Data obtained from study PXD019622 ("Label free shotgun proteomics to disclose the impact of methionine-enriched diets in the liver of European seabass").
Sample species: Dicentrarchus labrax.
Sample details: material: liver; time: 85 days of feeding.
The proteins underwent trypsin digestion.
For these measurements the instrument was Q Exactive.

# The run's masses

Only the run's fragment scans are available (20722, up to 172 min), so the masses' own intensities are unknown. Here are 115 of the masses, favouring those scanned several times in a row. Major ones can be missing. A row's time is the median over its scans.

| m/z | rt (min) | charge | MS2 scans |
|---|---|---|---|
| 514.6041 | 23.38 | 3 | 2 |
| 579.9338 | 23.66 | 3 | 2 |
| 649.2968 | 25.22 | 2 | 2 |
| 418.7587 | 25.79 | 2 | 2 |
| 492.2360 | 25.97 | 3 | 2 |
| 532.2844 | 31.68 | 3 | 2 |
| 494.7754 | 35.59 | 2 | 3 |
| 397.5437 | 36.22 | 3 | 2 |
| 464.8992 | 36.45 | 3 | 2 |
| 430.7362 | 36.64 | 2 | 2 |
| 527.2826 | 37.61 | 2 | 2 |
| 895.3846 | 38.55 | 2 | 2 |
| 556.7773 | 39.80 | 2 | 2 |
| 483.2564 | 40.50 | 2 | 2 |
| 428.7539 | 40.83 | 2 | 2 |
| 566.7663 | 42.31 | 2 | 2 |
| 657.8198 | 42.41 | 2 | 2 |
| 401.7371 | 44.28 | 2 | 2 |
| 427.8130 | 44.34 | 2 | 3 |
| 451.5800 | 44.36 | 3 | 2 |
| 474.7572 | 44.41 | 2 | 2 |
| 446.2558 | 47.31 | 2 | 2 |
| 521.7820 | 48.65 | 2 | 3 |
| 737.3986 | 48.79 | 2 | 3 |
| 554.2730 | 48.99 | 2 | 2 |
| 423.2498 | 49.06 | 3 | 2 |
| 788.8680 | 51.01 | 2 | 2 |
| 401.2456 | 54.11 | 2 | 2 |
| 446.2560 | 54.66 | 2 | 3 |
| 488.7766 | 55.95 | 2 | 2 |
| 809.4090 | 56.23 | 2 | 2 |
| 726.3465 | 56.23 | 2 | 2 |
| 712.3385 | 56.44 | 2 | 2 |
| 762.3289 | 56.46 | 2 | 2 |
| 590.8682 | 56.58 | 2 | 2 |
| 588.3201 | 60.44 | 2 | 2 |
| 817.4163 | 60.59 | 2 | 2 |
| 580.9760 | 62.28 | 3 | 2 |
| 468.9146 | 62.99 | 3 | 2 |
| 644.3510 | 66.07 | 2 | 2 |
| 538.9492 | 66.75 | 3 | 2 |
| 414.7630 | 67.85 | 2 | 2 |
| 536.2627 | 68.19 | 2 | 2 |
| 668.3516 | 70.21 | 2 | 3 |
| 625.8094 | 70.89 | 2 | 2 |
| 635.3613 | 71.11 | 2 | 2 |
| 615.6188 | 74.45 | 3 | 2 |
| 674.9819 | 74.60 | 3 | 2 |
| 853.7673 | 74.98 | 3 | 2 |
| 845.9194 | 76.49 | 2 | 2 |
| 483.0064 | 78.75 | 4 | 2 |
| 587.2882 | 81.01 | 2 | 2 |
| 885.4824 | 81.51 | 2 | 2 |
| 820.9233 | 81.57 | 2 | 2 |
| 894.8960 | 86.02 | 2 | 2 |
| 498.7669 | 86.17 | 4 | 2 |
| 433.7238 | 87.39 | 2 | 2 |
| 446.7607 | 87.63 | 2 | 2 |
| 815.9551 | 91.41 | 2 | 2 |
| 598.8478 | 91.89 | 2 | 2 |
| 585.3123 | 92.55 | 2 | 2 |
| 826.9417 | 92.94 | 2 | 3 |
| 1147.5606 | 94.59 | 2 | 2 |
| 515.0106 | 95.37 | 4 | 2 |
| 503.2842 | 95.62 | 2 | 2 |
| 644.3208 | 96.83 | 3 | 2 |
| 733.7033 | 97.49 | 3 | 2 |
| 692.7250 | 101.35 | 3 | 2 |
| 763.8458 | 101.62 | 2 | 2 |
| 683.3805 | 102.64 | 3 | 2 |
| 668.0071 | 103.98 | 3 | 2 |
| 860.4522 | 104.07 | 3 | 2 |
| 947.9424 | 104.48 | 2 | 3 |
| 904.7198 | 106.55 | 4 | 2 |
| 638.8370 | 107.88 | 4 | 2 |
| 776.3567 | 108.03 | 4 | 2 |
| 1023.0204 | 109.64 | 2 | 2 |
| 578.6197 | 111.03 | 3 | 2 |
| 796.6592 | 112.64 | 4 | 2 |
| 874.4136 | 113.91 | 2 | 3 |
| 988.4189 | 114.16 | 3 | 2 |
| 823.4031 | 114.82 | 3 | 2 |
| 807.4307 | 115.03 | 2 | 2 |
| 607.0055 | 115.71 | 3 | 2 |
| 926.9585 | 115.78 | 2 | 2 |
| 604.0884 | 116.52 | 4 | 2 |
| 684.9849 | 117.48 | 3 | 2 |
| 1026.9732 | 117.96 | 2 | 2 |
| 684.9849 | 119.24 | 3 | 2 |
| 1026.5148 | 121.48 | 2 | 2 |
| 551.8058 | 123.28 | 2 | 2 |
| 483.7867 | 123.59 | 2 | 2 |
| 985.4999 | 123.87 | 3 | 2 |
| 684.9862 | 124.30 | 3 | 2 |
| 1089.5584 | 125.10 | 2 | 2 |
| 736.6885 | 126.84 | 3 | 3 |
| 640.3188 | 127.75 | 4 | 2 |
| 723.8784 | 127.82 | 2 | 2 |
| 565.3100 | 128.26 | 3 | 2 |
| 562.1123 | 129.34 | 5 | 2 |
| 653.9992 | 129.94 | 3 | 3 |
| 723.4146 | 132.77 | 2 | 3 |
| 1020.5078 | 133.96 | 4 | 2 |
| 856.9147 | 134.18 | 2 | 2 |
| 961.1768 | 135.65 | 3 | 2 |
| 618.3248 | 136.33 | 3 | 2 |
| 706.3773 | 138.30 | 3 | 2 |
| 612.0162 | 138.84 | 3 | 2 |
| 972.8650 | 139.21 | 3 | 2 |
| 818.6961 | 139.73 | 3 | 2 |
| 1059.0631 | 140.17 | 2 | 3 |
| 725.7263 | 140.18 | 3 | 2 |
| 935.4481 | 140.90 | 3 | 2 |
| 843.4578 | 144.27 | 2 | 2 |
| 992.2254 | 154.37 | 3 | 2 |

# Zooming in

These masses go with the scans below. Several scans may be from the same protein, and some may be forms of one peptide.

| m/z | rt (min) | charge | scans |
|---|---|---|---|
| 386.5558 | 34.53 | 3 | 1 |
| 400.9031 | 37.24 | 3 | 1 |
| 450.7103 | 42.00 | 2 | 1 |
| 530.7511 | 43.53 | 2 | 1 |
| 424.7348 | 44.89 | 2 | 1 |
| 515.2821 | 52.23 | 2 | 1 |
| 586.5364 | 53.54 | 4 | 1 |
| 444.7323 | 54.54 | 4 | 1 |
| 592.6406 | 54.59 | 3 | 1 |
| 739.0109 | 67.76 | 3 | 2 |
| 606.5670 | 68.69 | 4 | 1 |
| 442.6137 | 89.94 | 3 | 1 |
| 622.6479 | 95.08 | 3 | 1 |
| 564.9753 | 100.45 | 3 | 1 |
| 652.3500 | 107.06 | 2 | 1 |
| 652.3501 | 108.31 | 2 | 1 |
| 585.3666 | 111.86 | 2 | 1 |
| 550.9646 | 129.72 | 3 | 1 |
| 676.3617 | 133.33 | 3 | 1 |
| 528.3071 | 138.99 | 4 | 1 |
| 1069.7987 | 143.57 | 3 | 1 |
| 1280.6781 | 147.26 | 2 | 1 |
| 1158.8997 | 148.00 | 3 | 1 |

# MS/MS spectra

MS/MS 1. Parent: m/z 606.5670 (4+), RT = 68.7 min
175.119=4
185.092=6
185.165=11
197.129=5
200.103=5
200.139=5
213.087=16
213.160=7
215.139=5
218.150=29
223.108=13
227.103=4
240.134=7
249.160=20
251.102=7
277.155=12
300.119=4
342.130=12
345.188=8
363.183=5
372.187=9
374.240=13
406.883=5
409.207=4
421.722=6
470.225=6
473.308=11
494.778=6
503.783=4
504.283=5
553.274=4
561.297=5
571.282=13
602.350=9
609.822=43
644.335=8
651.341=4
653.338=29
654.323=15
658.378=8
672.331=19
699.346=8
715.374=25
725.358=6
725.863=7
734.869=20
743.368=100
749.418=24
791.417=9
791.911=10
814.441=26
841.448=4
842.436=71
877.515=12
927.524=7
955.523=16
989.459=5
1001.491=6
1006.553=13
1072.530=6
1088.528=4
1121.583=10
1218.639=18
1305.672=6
Best candidate: TSRPETAVLYSPDEKFEVGVAK
ID confidence: very strong, 99%
Lower-ranked matches: none
Peak identities: 743.368 b7, 842.436 b8, 609.822 y11^2+, 218.150 y2, 653.338 y12^2+, 814.441 a8, 715.374 a7, 749.418 y7, 734.869 y13^2+, 249.160 internal-LY-CO, 672.331 b6, 1218.639 y11, 955.523 b9, 213.087 internal-PD, 654.323 b6-H2O, 374.240 y4, 571.282 b5, 223.108 internal-YS-CO, 1006.553 y9, 877.515 y8, 277.155 internal-LY, 342.130 internal-PDE, 185.165 internal-VL-CO, 473.308 y5, 1121.583 y10, 791.417 y14^2+, 372.187 b7^2+, 602.350 y6, 644.335 y12-H2O^2+, 345.188 b3, 251.102 internal-YS, 213.160 internal-VL, 927.524 a9, 725.863 y13-H2O^2+, 185.092 internal-SP, 1305.672 y12, 470.225 internal-PDEK, 421.722 b8^2+, 725.358 b7-H2O, 494.778 y9-H2O^2+, 561.297 y10^2+, 363.183 b7-H2O^2+, 406.883 y11^3+, 200.139 y2-H2O, 504.283 internal-KFEV, 300.119 internal-SPD, 227.103 internal-PE, 503.783 y9^2+, 553.274 b5-H2O

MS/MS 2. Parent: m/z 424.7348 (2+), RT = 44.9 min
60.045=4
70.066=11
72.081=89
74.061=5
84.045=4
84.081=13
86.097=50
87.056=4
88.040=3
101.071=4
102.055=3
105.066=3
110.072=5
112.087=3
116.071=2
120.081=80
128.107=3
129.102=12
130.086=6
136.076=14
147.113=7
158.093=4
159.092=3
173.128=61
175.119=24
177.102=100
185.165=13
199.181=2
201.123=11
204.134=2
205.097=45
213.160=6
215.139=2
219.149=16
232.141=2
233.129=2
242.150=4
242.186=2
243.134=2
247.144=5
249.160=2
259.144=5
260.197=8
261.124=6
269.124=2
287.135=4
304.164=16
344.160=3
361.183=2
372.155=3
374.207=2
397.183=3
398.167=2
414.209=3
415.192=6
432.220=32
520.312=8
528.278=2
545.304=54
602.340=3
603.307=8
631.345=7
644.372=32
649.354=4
Best candidate: GFVLQER
ID confidence: very strong, 98%
Lower-ranked matches: none
Peak identities: 177.102 a2, 72.081 imm V, 120.081 imm F, 545.304 b5, 86.097 imm L/I, 205.097 b2, 432.220 y3, 644.372 y5, 175.119 y1, 304.164 b3, 219.149 internal-FV-CO, 185.165 internal-VL-CO, 213.160 internal-VL, 415.192 y3-NH3, 247.144 internal-FV, 158.093 y1-NH3, 84.045 imm E-H2O, 287.135 y2-NH3, 101.071 imm Q, 242.150 internal-LQ, 112.087 imm R-NH3, 414.209 y3-H2O, 102.055 imm E, 528.278 b5-NH3

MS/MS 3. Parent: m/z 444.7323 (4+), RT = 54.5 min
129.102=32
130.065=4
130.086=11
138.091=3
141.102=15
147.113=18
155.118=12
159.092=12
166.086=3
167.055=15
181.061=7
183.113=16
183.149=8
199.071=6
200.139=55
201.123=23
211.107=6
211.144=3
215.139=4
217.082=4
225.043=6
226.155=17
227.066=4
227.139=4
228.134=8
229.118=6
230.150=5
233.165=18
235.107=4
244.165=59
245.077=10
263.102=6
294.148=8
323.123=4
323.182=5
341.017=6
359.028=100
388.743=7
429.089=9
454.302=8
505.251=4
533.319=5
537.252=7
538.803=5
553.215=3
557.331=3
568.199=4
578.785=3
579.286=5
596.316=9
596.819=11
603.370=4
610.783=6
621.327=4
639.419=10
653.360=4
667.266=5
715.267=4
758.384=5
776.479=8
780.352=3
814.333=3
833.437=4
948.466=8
Best candidate: NIEDLDNWHGKPIPK
ID confidence: very strong, 99%
Lower-ranked matches: none
Peak identities: 244.165 y2, 200.139 a2, 129.102 y1-H2O, 147.113 y1, 226.155 y2-H2O, 159.092 imm W, 130.086 y1-NH3, 596.819 y10^2+ isotope, 639.419 y6, 596.316 y10^2+, 228.134 b2, 454.302 y4, 776.479 y7, 388.743 y7^2+, 211.107 b2-NH3, 323.182 internal-HGK, 538.803 y9^2+, 227.139 y2-NH3, 553.215 internal-DNWH

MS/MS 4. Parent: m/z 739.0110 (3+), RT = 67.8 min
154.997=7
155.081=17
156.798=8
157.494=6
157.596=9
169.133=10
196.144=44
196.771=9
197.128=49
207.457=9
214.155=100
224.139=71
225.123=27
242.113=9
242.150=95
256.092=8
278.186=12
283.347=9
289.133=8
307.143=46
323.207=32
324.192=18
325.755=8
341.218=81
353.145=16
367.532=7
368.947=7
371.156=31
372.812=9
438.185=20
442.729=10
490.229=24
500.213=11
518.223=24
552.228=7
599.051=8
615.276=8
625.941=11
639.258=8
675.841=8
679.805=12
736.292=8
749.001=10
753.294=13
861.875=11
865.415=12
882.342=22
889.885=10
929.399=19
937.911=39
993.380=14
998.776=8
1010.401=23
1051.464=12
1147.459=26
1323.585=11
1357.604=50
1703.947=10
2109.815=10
Best candidate: QLVPGSEFPLHQENSNMC(cam)K
ID confidence: very strong, 99%
Lower-ranked matches: none
Peak identities: 214.155 a2, 242.150 b2, 341.218 b3, 224.139 b2-H2O, 1357.604 y11, 197.128 internal-VP, 307.143 y2, 937.911 y16^2+, 323.207 b3-H2O, 371.156 internal-PGSE, 225.123 b2-NH3, 1147.459 y9, 518.223 internal-PGSEF, 1010.401 y8, 882.342 y7, 438.185 y3, 929.399 y16-NH3^2+, 324.192 b3-NH3, 155.081 internal-PG, 993.380 y8-NH3, 753.294 y6, 169.133 internal-VP-CO, 242.113 internal-PGS, 639.258 y5, 615.276 internal-PGSEFP, 289.133 y2-H2O, 552.228 y4

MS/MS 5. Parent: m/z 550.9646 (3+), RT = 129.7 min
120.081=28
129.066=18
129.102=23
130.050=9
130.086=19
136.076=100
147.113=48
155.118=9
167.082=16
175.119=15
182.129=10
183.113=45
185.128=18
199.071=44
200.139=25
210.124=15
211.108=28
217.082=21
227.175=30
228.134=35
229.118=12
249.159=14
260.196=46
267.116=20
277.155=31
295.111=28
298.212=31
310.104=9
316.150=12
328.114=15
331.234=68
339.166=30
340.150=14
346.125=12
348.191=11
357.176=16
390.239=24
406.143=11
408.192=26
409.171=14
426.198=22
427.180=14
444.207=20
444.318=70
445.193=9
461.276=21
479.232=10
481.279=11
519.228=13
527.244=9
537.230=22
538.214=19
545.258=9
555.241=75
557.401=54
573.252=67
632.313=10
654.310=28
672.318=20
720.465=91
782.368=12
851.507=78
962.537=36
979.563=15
Best candidate: QVESEVQMYLLALK
ID confidence: very strong, 99%
Lower-ranked matches: none
Peak identities: 136.076 imm Y, 720.465 y6, 851.507 y7, 555.241 b5-H2O, 444.318 y4, 331.234 y3, 573.252 b5, 557.401 y5, 147.113 y1, 260.196 y2, 199.071 internal-ES-H2O, 962.537 y8-NH3, 228.134 b2, 298.212 internal-LLA, 277.155 internal-YL, 227.175 internal-LL, 339.166 b3-H2O, 654.310 b6-H2O, 211.108 b2-NH3, 295.111 internal-MY, 408.192 internal-MYL, 200.139 a2, 390.239 internal-YLL, 129.102 y1-H2O, 426.198 b4-H2O, 217.082 internal-ES, 461.276 internal-YLLA, 267.116 internal-MY-CO, 444.207 b4, 672.318 b6, 130.086 y1-NH3, 185.128 internal-LA, 357.176 b3, 328.114 internal-ESE-H2O, 979.563 y8, 210.124 b2-H2O, 427.180 b4-NH3, 340.150 b3-NH3, 249.159 internal-YL-CO, 346.125 internal-ESE, 316.150 internal-VES, 229.118 internal-VE, 782.368 b7-H2O, 545.258 a5, 445.193 internal-VESE

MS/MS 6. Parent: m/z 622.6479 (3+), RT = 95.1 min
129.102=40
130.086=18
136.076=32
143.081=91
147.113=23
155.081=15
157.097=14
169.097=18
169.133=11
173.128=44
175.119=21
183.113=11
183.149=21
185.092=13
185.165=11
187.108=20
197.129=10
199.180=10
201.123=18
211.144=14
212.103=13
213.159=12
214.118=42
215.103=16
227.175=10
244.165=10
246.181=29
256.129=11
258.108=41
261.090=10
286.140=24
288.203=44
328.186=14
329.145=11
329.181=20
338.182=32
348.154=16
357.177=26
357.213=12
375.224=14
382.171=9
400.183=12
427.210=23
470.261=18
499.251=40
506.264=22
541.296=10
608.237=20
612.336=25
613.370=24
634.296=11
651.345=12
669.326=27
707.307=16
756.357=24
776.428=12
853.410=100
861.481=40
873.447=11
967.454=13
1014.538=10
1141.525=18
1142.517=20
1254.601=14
Best candidate: AAAADVILSSNPSYMEVK
ID confidence: very strong, 99%
Lower-ranked matches: none
Peak identities: 853.410 y7, 143.081 b2, 173.128 internal-LS-CO, 214.118 b3, 258.108 internal-AAD, 129.102 y1-H2O, 499.251 b6, 136.076 imm Y, 246.181 y2, 669.326 y5, 357.177 internal-AADV, 612.336 b7, 756.357 y6, 286.140 internal-ADV, 147.113 y1, 427.210 y7^2+, 506.264 y4, 608.237 internal-PSYME, 187.108 internal-DV-CO, 130.086 y1-NH3, 201.123 internal-LS, 1141.525 y10, 215.103 internal-DV, 707.307 internal-PSYMEV, 348.154 internal-PSY, 1254.601 y11, 375.224 y3, 328.186 internal-DVI, 157.097 internal-PS-CO, 967.454 y8, 212.103 internal-NP, 185.092 internal-PS, 213.159 internal-VI, 357.213 y3-H2O, 400.183 b5, 183.113 internal-LS-H2O, 329.145 internal-AAAD, 185.165 internal-VI-CO, 227.175 internal-IL, 199.180 internal-IL-CO, 261.090 internal-ME, 382.171 b5-H2O

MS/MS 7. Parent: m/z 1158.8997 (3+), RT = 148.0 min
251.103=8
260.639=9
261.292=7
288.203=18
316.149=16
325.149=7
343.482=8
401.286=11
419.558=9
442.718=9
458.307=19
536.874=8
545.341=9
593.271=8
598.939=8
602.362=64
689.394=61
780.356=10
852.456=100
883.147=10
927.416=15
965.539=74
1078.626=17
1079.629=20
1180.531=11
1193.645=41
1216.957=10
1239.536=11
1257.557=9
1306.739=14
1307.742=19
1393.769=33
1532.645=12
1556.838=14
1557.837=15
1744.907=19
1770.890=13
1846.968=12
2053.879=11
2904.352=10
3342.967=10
Best candidate: VGSSSAFSGFMAQSADVTSTYSLDILYSGSGILR
ID confidence: very strong, 99%
Lower-ranked matches: none
Peak identities: 852.456 y8, 965.539 y9, 602.362 y6, 689.394 y7, 1193.645 y11, 1393.769 y13, 1079.629 y10 isotope, 458.307 y4, 1307.742 y12 isotope, 1744.907 y16, 288.203 y2, 1078.626 y10, 316.149 internal-DVT, 927.416 b10, 1557.837 y14 isotope, 1306.739 y12, 1556.838 y14, 1239.536 b13-H2O, 401.286 y3, 780.356 b9, 545.341 y5, 1257.557 b13, 251.103 internal-YS

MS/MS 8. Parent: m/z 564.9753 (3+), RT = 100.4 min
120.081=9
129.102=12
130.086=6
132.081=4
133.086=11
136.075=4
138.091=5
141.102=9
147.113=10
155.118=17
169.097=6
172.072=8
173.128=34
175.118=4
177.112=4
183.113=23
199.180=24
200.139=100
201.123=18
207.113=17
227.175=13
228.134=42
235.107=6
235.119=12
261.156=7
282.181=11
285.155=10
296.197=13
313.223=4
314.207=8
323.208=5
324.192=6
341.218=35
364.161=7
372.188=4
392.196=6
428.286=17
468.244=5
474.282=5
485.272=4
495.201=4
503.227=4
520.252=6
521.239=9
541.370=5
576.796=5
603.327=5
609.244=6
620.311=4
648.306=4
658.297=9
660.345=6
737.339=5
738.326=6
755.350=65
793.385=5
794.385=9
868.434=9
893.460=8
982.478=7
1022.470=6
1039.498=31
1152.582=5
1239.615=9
Best candidate: NLLLSIGNLPHEMNK
ID confidence: very strong, 99%
Lower-ranked matches: none
Peak identities: 200.139 a2, 755.350 y6, 228.134 b2, 341.218 b3, 173.128 internal-LS-CO, 1039.498 y9, 199.180 internal-LL-CO, 183.113 internal-LS-H2O, 201.123 internal-LS, 227.175 internal-LL, 296.197 internal-LLS-H2O, 235.119 internal-PH, 129.102 y1-H2O, 147.113 y1, 285.155 internal-IGN, 521.239 y4, 658.297 y5, 1239.615 y11, 868.434 y7, 172.072 internal-GN, 314.207 internal-LLS, 261.156 y2, 982.478 y8, 364.161 internal-PHE, 1022.470 y9-NH3, 324.192 b3-NH3, 392.196 y3, 738.326 y6-NH3, 130.086 y1-NH3, 609.244 internal-PHEMN, 520.252 y9^2+, 737.339 y6-H2O, 323.208 b3-H2O, 576.796 y10^2+, 1152.582 y10, 372.188 internal-SIGN, 620.311 y11^2+, 503.227 y4-H2O, 495.201 internal-PHEM, 313.223 a3

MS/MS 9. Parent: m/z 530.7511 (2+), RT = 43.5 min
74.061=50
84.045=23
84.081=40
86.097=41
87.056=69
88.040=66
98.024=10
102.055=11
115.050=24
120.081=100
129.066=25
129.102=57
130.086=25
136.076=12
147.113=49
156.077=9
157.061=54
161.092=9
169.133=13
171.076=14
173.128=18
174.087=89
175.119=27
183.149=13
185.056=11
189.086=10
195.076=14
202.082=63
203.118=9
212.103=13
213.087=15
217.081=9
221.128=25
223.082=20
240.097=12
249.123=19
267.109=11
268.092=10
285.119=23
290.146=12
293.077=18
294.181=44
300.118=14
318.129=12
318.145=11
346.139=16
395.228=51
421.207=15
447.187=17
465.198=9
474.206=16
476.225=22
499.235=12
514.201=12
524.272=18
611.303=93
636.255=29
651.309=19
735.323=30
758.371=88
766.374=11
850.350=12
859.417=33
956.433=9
Best candidate: NSTFSETFK
ID confidence: very strong, 99%
Lower-ranked matches: none
Peak identities: 120.081 imm F, 611.303 y5, 174.087 a2, 758.371 y6, 87.056 a1, 202.082 b2, 129.102 y1-H2O, 395.228 y3, 74.061 imm T, 147.113 y1, 294.181 y2, 84.081 imm K-NH3, 859.417 y7, 221.128 internal-TF-CO, 130.086 y1-NH3, 84.045 imm E-H2O, 285.119 b3-H2O, 249.123 internal-TF, 524.272 y4, 421.207 y7-H2O^2+, 300.118 internal-SET-H2O, 171.076 internal-ST-H2O, 318.129 internal-SET, 102.055 imm E, 185.056 b2-NH3, 189.086 internal-ST, 465.198 internal-TFSE, 161.092 internal-ST-CO, 217.081 internal-SE

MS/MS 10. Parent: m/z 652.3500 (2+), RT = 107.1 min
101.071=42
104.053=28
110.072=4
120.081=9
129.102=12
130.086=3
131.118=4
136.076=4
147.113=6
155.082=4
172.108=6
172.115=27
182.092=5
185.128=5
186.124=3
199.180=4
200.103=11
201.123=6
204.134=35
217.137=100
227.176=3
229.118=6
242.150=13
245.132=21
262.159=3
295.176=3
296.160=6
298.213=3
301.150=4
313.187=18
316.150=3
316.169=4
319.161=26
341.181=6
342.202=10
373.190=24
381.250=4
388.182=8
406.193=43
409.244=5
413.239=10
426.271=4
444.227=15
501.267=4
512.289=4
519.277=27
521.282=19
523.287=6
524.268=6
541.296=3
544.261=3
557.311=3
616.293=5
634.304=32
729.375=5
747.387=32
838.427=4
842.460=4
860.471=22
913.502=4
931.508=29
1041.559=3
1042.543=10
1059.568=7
Best candidate: MLQALLDISN(deam)GK
ID confidence: very strong, 99%
Lower-ranked matches: none
Peak identities: 217.137 a2, 406.193 y4, 101.071 imm Q, 204.134 y2, 634.304 y6, 747.387 y7, 931.508 y9, 104.053 imm M, 519.277 y5, 319.161 y3, 373.190 b3, 860.471 y8, 245.132 b2, 521.282 y10-H2O^2+, 313.187 internal-LQA, 444.227 b4, 242.150 internal-LQ, 129.102 y1-H2O, 200.103 internal-QA, 413.239 internal-ALLD, 1042.543 y10-NH3, 342.202 internal-LLD, 388.182 y4-H2O, 1059.568 y10, 147.113 y1, 172.108 internal-QA-CO, 201.123 internal-IS, 229.118 internal-LD, 185.128 internal-AL, 616.293 y6-H2O, 729.375 y7-H2O, 199.180 internal-LL-CO, 501.267 y5-H2O, 426.271 internal-LQAL, 301.150 y3-H2O, 842.460 y8-H2O, 913.502 y9-H2O, 186.124 y2-H2O, 130.086 y1-NH3, 1041.559 y10-H2O, 227.176 internal-LL, 316.150 internal-DIS, 557.311 b5, 298.213 internal-ALL

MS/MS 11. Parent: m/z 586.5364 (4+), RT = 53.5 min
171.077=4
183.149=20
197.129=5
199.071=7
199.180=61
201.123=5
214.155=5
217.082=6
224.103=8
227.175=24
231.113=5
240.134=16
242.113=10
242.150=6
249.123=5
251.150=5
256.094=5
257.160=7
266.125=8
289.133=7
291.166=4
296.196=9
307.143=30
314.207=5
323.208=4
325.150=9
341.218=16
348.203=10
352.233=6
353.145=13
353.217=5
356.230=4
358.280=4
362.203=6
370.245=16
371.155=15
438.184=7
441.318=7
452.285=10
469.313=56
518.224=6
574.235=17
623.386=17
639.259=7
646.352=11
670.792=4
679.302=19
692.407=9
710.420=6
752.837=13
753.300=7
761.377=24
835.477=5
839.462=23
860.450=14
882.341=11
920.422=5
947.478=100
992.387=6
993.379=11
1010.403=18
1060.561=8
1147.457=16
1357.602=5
Compared with scan 4, the neutral mass is about 128.11 Da heavier. Shared peaks include scan 4's y2, y3, y5, y6, y7, y8, y9 and y11. Shifted by that mass: that scan's b2 to 370.245 (b3 here), b3 to 469.313 (b4 here).
Best candidate: KQLVPGSEFPLHQENSNMC(cam)K
ID confidence: very strong, 99%
Lower-ranked matches: none
Peak identities: 469.313 b4, 307.143 y2, 839.462 b8, 679.302 y11^2+, 1010.403 y8, 574.235 y9^2+, 623.386 b6, 370.245 b3, 341.218 internal-QLV, 240.134 b2-NH3, 1147.457 y9, 371.155 internal-PGSE, 752.837 y12^2+, 882.341 y7, 993.379 y8-NH3, 348.203 internal-PLH, 452.285 b4-NH3, 242.113 internal-PGS, 692.407 b7-H2O, 224.103 internal-PGS-H2O, 266.125 internal-HQ, 438.184 y3, 639.259 y5, 753.300 y6, 441.318 a4, 257.160 b2, 199.071 internal-SE-H2O, 289.133 y2-H2O, 242.150 internal-QL, 352.233 b3-H2O, 217.082 internal-SE, 710.420 b7, 518.224 internal-PGSEF, 992.387 y8-H2O, 1357.602 y11, 197.129 internal-VP, 251.150 internal-LH, 353.217 b3-NH3, 214.155 internal-QL-CO, 670.792 y11-NH3^2+
Probable second peptide in the scan: IISVDGNLASGK [z=2] - 227.175 b2, 291.166 y3, 314.207 b3, 362.203 y4, 646.352 y7, 761.377 y8, 860.450 y9, 947.478 y10, 1060.561 y11

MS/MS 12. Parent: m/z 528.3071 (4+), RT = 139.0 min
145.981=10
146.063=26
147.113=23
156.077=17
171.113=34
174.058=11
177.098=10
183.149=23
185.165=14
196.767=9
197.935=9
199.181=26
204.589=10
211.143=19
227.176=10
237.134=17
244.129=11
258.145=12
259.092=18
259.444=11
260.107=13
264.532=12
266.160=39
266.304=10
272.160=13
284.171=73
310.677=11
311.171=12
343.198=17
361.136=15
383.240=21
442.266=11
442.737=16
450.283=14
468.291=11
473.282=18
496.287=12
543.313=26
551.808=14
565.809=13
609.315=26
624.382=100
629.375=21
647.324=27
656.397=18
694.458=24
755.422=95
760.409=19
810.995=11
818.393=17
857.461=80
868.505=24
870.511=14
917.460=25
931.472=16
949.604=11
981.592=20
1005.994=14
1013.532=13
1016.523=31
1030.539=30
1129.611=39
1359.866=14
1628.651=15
Best candidate: IGSTDIKESVVIIMGALVHK
ID confidence: strong, 90%
Lower-ranked matches: none
Peak identities: 624.382 y6, 755.422 y7, 284.171 y2, 1129.611 b11, 266.160 y2-H2O, 171.113 b2, 1030.539 b10, 868.505 y8, 147.113 y1, 383.240 y3, 981.592 y9, 931.472 b9, 361.136 internal-GSTD, 260.107 internal-MGA, 258.145 b3

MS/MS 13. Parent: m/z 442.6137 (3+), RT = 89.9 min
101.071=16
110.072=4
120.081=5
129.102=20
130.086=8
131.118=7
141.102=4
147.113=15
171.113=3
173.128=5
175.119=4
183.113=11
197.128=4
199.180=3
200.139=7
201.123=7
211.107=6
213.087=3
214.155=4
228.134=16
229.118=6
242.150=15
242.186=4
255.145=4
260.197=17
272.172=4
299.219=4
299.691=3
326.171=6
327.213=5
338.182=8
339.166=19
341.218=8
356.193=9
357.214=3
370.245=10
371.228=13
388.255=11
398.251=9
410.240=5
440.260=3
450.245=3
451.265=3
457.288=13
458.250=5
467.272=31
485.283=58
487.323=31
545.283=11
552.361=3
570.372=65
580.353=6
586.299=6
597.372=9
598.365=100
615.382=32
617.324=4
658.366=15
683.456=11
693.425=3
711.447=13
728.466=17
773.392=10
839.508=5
Best candidate: RGLASLLQVQLK
ID confidence: very strong, 99%
Lower-ranked matches: none
Peak identities: 598.365 b6, 570.372 a6, 485.283 b5, 615.382 y5, 467.272 b5-H2O, 487.323 y4, 129.102 y1-H2O, 728.466 y6, 260.197 y2, 228.134 internal-QV, 101.071 imm Q, 242.150 internal-LQ, 147.113 y1, 711.447 b7, 457.288 a5, 371.228 y3-NH3, 683.456 a7, 388.255 y3, 183.113 internal-SL-H2O, 370.245 y3-H2O, 398.251 b4, 356.193 internal-QVQ, 341.218 internal-LQV, 130.086 y1-NH3, 200.139 internal-QV-CO, 201.123 internal-SL, 580.353 b6-H2O, 327.213 b3, 839.508 b8, 173.128 internal-SL-CO, 214.155 internal-LQ-CO, 242.186 y2-H2O, 299.219 a3, 171.113 internal-GL

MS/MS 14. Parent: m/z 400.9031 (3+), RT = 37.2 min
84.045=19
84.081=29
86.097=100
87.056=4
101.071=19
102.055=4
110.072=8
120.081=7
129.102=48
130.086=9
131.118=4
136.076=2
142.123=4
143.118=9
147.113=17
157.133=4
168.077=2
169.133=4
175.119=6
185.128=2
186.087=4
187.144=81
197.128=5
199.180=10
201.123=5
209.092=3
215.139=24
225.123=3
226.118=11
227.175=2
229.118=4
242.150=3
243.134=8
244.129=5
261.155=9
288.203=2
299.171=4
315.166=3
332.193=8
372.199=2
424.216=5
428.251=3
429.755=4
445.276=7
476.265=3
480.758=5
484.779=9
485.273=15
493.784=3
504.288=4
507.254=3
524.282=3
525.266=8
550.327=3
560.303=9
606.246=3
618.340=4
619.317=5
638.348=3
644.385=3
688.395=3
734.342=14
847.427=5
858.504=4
Best candidate: TLQGLKDIANK
ID confidence: very strong, 99%
Lower-ranked matches: none
Peak identities: 86.097 imm L/I, 187.144 a2, 129.102 y1-H2O, 84.081 imm K-NH3, 215.139 b2, 101.071 imm Q, 84.045 imm Q-NH3, 147.113 y1, 485.273 y9-NH3^2+, 484.779 y9-H2O^2+, 130.086 y1-NH3, 560.303 y5, 261.155 y2, 332.193 y3, 445.276 y4, 244.129 y2-NH3, 197.128 b2-H2O, 201.123 internal-DI-CO, 299.171 internal-LQG, 157.133 internal-IA-CO, 186.087 internal-QG, 429.755 y8^2+, 229.118 internal-DI, 858.504 y8, 87.056 imm N, 493.784 y9^2+, 688.395 y6, 242.150 internal-LQ, 428.251 y4-NH3, 315.166 y3-NH3, 550.327 y10^2+, 185.128 internal-IA
Probable second peptide in the scan: LELLDDNSRK [z=3] - 243.134 b2, 504.288 y4, 619.317 y5, 734.342 y6, 847.427 y7

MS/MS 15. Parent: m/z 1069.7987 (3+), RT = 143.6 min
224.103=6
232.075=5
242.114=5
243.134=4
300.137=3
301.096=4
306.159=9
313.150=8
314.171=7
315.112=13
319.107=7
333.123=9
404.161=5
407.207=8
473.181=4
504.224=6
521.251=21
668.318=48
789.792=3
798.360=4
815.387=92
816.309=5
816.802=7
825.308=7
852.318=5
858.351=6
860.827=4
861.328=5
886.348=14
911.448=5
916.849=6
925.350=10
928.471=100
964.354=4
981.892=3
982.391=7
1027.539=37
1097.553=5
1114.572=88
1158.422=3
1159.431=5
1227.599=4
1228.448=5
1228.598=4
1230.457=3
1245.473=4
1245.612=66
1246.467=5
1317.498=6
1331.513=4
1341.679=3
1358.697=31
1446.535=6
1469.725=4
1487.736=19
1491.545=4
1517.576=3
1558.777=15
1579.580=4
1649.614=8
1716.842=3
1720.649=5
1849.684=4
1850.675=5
Best candidate: ATC(cam)ASNSGHPTSC(cam)C(cam)SAAELMSVLFFNTMR
ID confidence: very strong, 99%
Lower-ranked matches: none
Peak identities: 928.471 y7, 815.387 y6, 1114.572 y9, 1245.612 y10, 668.318 y5, 1027.539 y8, 1358.697 y11, 521.251 y4, 1487.736 y12, 1558.777 y13, 886.348 b9, 315.112 b3-H2O, 925.350 b18^2+, 306.159 y2, 333.123 b3, 407.207 y3, 1649.614 b16, 825.308 b16^2+, 319.107 internal-C(cam)AS, 816.802 b16-NH3^2+, 314.171 internal-AEL, 982.391 b19^2+ isotope, 858.351 a9, 504.224 y4-NH3, 1850.675 b18 isotope, 404.161 b4, 816.309 b16-H2O^2+, 1720.649 b17, 911.448 y7-NH3, 852.318 b17-NH3^2+, 1097.553 y9-NH3, 861.328 b17^2+ isotope, 232.075 internal-C(cam)A, 798.360 y6-NH3, 1331.513 b13, 1228.598 y10-H2O isotope, 473.181 b5-H2O, 1491.545 b14, 1227.599 y10-H2O, 1849.684 b18, 301.096 internal-C(cam)AS-H2O, 860.827 b17^2+, 243.134 internal-EL, 1469.725 y12-H2O, 1716.842 y15, 789.792 b15^2+, 981.892 b19^2+, 1341.679 y11-NH3

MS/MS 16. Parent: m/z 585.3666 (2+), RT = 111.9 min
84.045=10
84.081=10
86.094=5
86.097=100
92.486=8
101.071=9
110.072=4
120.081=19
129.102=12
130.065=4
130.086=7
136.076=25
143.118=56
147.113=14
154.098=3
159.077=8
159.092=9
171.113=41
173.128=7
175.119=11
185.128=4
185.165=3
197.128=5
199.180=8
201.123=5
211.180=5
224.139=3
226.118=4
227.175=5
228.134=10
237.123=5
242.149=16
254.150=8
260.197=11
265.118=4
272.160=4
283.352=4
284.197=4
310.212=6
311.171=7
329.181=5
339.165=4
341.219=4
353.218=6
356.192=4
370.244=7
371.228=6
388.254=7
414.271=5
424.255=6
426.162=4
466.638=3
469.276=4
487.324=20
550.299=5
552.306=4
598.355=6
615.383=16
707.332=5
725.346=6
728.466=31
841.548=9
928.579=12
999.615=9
Compared with scan 13, the neutral mass is about 156.10 Da lighter. The peaks in common include that scan's y1, y2, y3, y4, y5 and y6. Moved by the same mass: that scan's b3 to 171.113 (b2 here), b4 to 242.149 (b3 here), b5 to 329.181 (b4 here).
Best candidate: GLASLLQVQLK
ID confidence: very strong, 99%
Lower-ranked matches: none
Peak identities: 86.097 imm L/I, 143.118 a2, 171.113 b2, 728.466 y6, 487.324 y4, 615.383 y5, 242.149 b3, 147.113 y1, 928.579 y8, 129.102 y1-H2O, 260.197 y2, 84.081 imm K-NH3, 84.045 imm Q-NH3, 228.134 internal-QV, 841.548 y7, 999.615 y9, 101.071 imm Q, 199.180 internal-LL-CO, 159.077 internal-AS, 254.150 internal-LAS-H2O, 130.086 y1-NH3, 173.128 internal-SL-CO, 311.171 b4-H2O, 370.244 y3-H2O, 388.254 y3, 371.228 y3-NH3, 424.255 b5-H2O, 598.355 y5-NH3, 329.181 b4, 227.175 internal-LL, 201.123 internal-SL, 469.276 internal-LQVQ, 341.219 internal-LQV, 272.160 internal-LAS, 356.192 internal-QVQ, 185.128 internal-LA, 224.139 b3-H2O

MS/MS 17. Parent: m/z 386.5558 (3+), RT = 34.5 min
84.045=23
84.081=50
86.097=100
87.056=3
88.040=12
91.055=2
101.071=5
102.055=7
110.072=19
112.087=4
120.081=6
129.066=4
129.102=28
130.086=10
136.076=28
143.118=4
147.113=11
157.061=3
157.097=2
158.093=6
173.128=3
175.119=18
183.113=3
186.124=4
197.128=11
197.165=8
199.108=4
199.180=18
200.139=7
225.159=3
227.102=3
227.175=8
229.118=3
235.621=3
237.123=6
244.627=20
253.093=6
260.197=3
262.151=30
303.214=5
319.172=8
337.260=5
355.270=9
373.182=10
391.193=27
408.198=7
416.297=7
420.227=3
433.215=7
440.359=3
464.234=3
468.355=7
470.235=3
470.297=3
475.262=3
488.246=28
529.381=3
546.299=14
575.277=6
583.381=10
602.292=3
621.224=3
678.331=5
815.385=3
Best candidate: KLLLDSPESR
ID confidence: very strong, 99%
Lower-ranked matches: none
Peak identities: 86.097 imm L/I, 84.081 imm K-NH3, 262.151 y2, 488.246 y4, 391.193 y3, 84.045 imm E-H2O, 244.627 y4^2+, 175.119 y1, 199.180 internal-LL-CO, 88.040 imm D, 373.182 y3-H2O, 583.381 b5, 355.270 b3, 227.175 internal-LL, 468.355 b4, 102.055 imm E, 575.277 y5, 158.093 y1-NH3, 337.260 b3-H2O, 199.108 internal-PE-CO, 112.087 imm R-NH3, 440.359 a4, 227.102 internal-PE, 470.235 y4-H2O, 225.159 b2-NH3, 229.118 internal-LD, 235.621 y4-H2O^2+

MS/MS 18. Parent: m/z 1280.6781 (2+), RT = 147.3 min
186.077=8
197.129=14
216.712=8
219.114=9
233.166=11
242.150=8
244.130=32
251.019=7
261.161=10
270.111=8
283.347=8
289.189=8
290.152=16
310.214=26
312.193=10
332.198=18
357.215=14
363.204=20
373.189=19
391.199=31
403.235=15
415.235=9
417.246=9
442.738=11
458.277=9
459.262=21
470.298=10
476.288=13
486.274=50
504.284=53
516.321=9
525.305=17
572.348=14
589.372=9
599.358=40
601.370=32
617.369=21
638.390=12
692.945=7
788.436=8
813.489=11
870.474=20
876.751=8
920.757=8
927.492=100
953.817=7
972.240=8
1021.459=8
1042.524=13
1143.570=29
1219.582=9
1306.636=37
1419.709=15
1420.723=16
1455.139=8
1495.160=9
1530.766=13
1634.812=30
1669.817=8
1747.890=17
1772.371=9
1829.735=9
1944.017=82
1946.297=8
Best candidate: TAAFLLPVLSQIYTDGPGDALQAAK
ID confidence: strong, 90%
Lower-ranked matches: none
Peak identities: 927.492 y10, 1944.017 y19, 504.284 b5, 486.274 b5-H2O, 599.358 b6-H2O, 1306.636 y13, 244.130 b3, 601.370 y6, 391.199 b4, 1634.812 y16, 1143.570 y12, 310.214 internal-LPV, 617.369 b6, 363.204 a4, 870.474 y9, 373.189 b4-H2O, 332.198 internal-AFL, 525.305 internal-PVLSQ, 1747.890 y17, 290.152 internal-AAF, 1420.723 y14 isotope, 1419.709 y14, 403.235 internal-AAFL, 197.129 internal-PV, 1042.524 y11, 476.288 a5, 638.390 internal-PVLSQI, 233.166 internal-FL-CO, 813.489 b8, 261.161 internal-FL, 417.246 y4, 219.114 internal-AF, 589.372 a6, 289.189 y3, 242.150 internal-QI, 270.111 internal-DGP

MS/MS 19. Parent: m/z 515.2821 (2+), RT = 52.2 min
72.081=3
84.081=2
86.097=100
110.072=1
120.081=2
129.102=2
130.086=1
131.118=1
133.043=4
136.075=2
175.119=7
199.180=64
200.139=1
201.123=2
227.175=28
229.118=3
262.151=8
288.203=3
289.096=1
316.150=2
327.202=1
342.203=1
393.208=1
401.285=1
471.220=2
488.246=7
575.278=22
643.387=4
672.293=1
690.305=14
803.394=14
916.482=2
Relative to scan 17, the neutral mass is about 128.10 Da lighter. The peaks in common include scan 17's y1, y2, y4 and y5. Shifted by that mass: that scan's b3 to 227.175 (b2 here).
Best candidate: LLLDSPESR
ID confidence: very strong, 99%
Lower-ranked matches: none
Peak identities: 86.097 imm L/I, 199.180 a2, 227.175 b2, 575.278 y5, 803.394 y7, 690.305 y6, 262.151 y2, 175.119 y1, 488.246 y4, 229.118 internal-LD, 201.123 internal-LD-CO, 916.482 y8, 471.220 y4-NH3, 316.150 internal-LDS, 672.293 y6-H2O, 342.203 internal-LLD

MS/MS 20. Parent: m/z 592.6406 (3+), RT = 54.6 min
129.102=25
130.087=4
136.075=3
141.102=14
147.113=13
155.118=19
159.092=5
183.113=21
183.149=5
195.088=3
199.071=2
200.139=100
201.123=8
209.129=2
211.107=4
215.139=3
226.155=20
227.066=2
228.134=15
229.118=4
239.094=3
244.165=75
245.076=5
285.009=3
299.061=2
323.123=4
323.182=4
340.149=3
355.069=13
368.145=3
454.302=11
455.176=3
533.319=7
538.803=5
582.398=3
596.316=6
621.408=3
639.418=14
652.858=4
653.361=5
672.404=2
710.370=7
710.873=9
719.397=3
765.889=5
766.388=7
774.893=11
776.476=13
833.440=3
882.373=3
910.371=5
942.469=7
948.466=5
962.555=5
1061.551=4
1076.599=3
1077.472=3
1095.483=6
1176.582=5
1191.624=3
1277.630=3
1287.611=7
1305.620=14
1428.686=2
The same neutral mass as scan 3, in a different charge state and at about the same time. Shared peaks include that scan's b2, y1, y2, y4, y6, y7, y9^2+ and y10^2+.
Best candidate: NIEDLDNWHGKPIPK
ID confidence: very strong, 99%
Lower-ranked matches: none
Peak identities: 200.139 a2, 244.165 y2, 129.102 y1-H2O, 226.155 y2-H2O, 228.134 b2, 639.418 y6, 776.476 y7, 147.113 y1, 454.302 y4, 774.893 y13^2+, 710.873 y12^2+ isotope, 201.123 internal-DL-CO, 766.388 y13-H2O^2+ isotope, 710.370 y12^2+, 596.316 y10^2+, 962.555 y8, 245.076 internal-ED, 159.092 imm W, 765.889 y13-H2O^2+, 653.361 y11^2+ isotope, 538.803 y9^2+, 211.107 b2-NH3, 652.858 y11^2+, 323.182 internal-HGK, 130.087 y1-NH3, 229.118 internal-DL, 1076.599 y9, 340.149 b3-NH3, 582.398 y5, 1191.624 y10, 195.088 internal-HG, 455.176 b4-NH3, 227.066 internal-ED-H2O

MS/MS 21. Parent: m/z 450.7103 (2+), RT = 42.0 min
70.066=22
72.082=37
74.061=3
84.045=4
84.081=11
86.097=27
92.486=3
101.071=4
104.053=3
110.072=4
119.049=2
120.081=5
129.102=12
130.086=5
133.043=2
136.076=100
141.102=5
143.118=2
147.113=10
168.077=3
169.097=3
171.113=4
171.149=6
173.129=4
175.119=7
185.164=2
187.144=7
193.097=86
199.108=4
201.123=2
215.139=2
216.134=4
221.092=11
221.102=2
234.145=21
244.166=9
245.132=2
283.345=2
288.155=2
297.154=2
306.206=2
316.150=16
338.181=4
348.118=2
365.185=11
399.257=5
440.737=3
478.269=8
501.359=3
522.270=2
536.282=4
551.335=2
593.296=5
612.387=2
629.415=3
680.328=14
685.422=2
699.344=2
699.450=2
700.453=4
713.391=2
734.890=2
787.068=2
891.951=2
Best candidate: GYSDLMSK
ID confidence: very strong, 99%
Lower-ranked matches: none
Peak identities: 136.076 imm Y, 193.097 a2, 86.097 imm L/I, 234.145 y2, 316.150 internal-SDL, 680.328 y6, 129.102 y1-H2O, 221.092 b2, 365.185 y3, 84.081 imm K-NH3, 147.113 y1, 478.269 y4, 130.086 y1-NH3, 593.296 y5, 216.134 y2-H2O, 104.053 imm M, 297.154 y5^2+, 245.132 internal-LM

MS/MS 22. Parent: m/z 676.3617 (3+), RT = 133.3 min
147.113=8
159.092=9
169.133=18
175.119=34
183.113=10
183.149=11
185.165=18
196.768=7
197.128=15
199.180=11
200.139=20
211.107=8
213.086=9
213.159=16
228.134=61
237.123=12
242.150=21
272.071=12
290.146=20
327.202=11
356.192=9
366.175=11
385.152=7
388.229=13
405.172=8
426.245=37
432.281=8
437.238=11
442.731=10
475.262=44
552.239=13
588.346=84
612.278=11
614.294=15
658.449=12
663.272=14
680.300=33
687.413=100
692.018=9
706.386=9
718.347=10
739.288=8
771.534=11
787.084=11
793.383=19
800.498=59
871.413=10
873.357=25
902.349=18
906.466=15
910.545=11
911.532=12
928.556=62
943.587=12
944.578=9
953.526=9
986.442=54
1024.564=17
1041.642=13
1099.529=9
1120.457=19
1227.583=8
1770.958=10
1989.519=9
Best candidate: DPSSKDDQLIQLVISNVR
ID confidence: very strong, 99%
Lower-ranked matches: none
Peak identities: 687.413 y6, 588.346 y5, 928.556 y8, 800.498 y7, 986.442 b9, 475.262 y4, 175.119 y1, 873.357 b8, 242.150 internal-QL, 185.165 internal-LV-CO, 213.159 internal-LV, 614.294 b11^2+, 388.229 y3, 1041.642 y9, 911.532 y8-NH3, 910.545 y8-H2O, 1099.529 b10, 213.086 b2, 1227.583 b11

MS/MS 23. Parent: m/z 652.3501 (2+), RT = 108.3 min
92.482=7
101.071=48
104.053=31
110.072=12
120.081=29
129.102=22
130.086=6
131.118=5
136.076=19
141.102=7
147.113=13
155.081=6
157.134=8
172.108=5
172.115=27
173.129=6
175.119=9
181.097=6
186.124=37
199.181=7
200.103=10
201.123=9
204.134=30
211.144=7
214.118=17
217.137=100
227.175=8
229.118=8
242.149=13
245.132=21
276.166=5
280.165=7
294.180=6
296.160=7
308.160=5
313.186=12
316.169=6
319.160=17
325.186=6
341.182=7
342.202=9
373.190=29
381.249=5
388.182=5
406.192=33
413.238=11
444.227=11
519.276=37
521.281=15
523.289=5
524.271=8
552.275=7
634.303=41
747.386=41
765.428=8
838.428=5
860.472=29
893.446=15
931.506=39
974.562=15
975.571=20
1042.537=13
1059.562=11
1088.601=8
Same precursor as scan 10. The peaks in common include that scan's y3, y4, y5, y6, y7, y8, y9 and y10.
Best candidate: MLQALLDISN(deam)GK
ID confidence: very strong, 99%
Lower-ranked matches: none
Peak identities: 217.137 a2, 101.071 imm Q, 747.386 y7, 634.303 y6, 931.506 y9, 519.276 y5, 186.124 y2-H2O, 406.192 y4, 104.053 imm M, 204.134 y2, 373.190 b3, 860.472 y8, 129.102 y1-H2O, 245.132 b2, 319.160 y3, 521.281 y10-H2O^2+, 147.113 y1, 242.149 internal-LQ, 1042.537 y10-NH3, 313.186 internal-LQA, 1059.562 y10, 413.238 internal-ALLD, 444.227 b4, 200.103 internal-QA, 201.123 internal-IS, 342.202 internal-LLD, 227.175 internal-LL, 229.118 internal-LD, 199.181 internal-LL-CO, 130.086 y1-NH3, 173.129 internal-IS-CO, 172.108 internal-QA-CO, 388.182 y4-H2O

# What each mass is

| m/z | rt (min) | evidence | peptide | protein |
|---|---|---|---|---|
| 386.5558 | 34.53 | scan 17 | KLLLDSPESR | mttp |
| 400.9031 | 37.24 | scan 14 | TLQGLKDIANK | tktb |
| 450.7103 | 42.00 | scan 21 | GYSDLMSK | mttp |
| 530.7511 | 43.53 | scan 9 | NSTFSETFK | tktb |
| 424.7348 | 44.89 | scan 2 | GFVLQER | mttp |
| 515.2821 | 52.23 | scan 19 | LLLDSPESR | mttp |
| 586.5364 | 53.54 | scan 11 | KQLVPGSEFPLHQENSNMC(cam)K | mttp |
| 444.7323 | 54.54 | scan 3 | NIEDLDNWHGKPIPK | tktb |
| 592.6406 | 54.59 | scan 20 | NIEDLDNWHGKPIPK | tktb |
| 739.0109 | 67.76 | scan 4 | QLVPGSEFPLHQENSNMC(cam)K | mttp |
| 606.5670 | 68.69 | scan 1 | TSRPETAVLYSPDEKFEVGVAK | tktb |
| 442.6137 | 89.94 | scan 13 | RGLASLLQVQLK | mttp |
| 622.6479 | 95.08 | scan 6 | AAAADVILSSNPSYMEVK | mttp |
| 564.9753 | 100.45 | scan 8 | NLLLSIGNLPHEMNK | mttp |
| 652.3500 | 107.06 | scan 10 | MLQALLDISN(deam)GK | mttp |
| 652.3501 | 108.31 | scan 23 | MLQALLDISN(deam)GK | mttp |
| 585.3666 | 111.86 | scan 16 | GLASLLQVQLK | mttp |
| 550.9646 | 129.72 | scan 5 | QVESEVQMYLLALK | mttp |
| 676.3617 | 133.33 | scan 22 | DPSSKDDQLIQLVISNVR | mttp |
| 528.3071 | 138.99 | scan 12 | IGSTDIKESVVIIMGALVHK | mttp |
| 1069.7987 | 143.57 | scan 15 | ATC(cam)ASNSGHPTSC(cam)C(cam)SAAELMSVLFFNTMR | tktb |
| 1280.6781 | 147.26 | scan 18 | TAAFLLPVLSQIYTDGPGDALQAAK | ddx3xa |
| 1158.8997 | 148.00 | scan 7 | VGSSSAFSGFMAQSADVTSTYSLDILYSGSGILR | mttp |

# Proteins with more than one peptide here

- Scans 1, 3, 9, 14, 15 and 20: 5 peptides of Transketolase (tktb, A0A8C4HB22). These scans cover residues 11-21, 29-57, 253-267, 348-356 and 476-497 of its 629 residues.
- Scans 2, 4, 5, 6, 7, 8, 10, 11, 12, 13, 16, 17, 19, 21, 22 and 23: 15 peptides of Vitellogenin domain-containing protein (mttp, A0A8C4GF82). These scans cover residues 73-90, 152-163, 388-394, 409-440, 457-480, 543-575, 613-646, 711-718 and 862-881 of its 888 residues.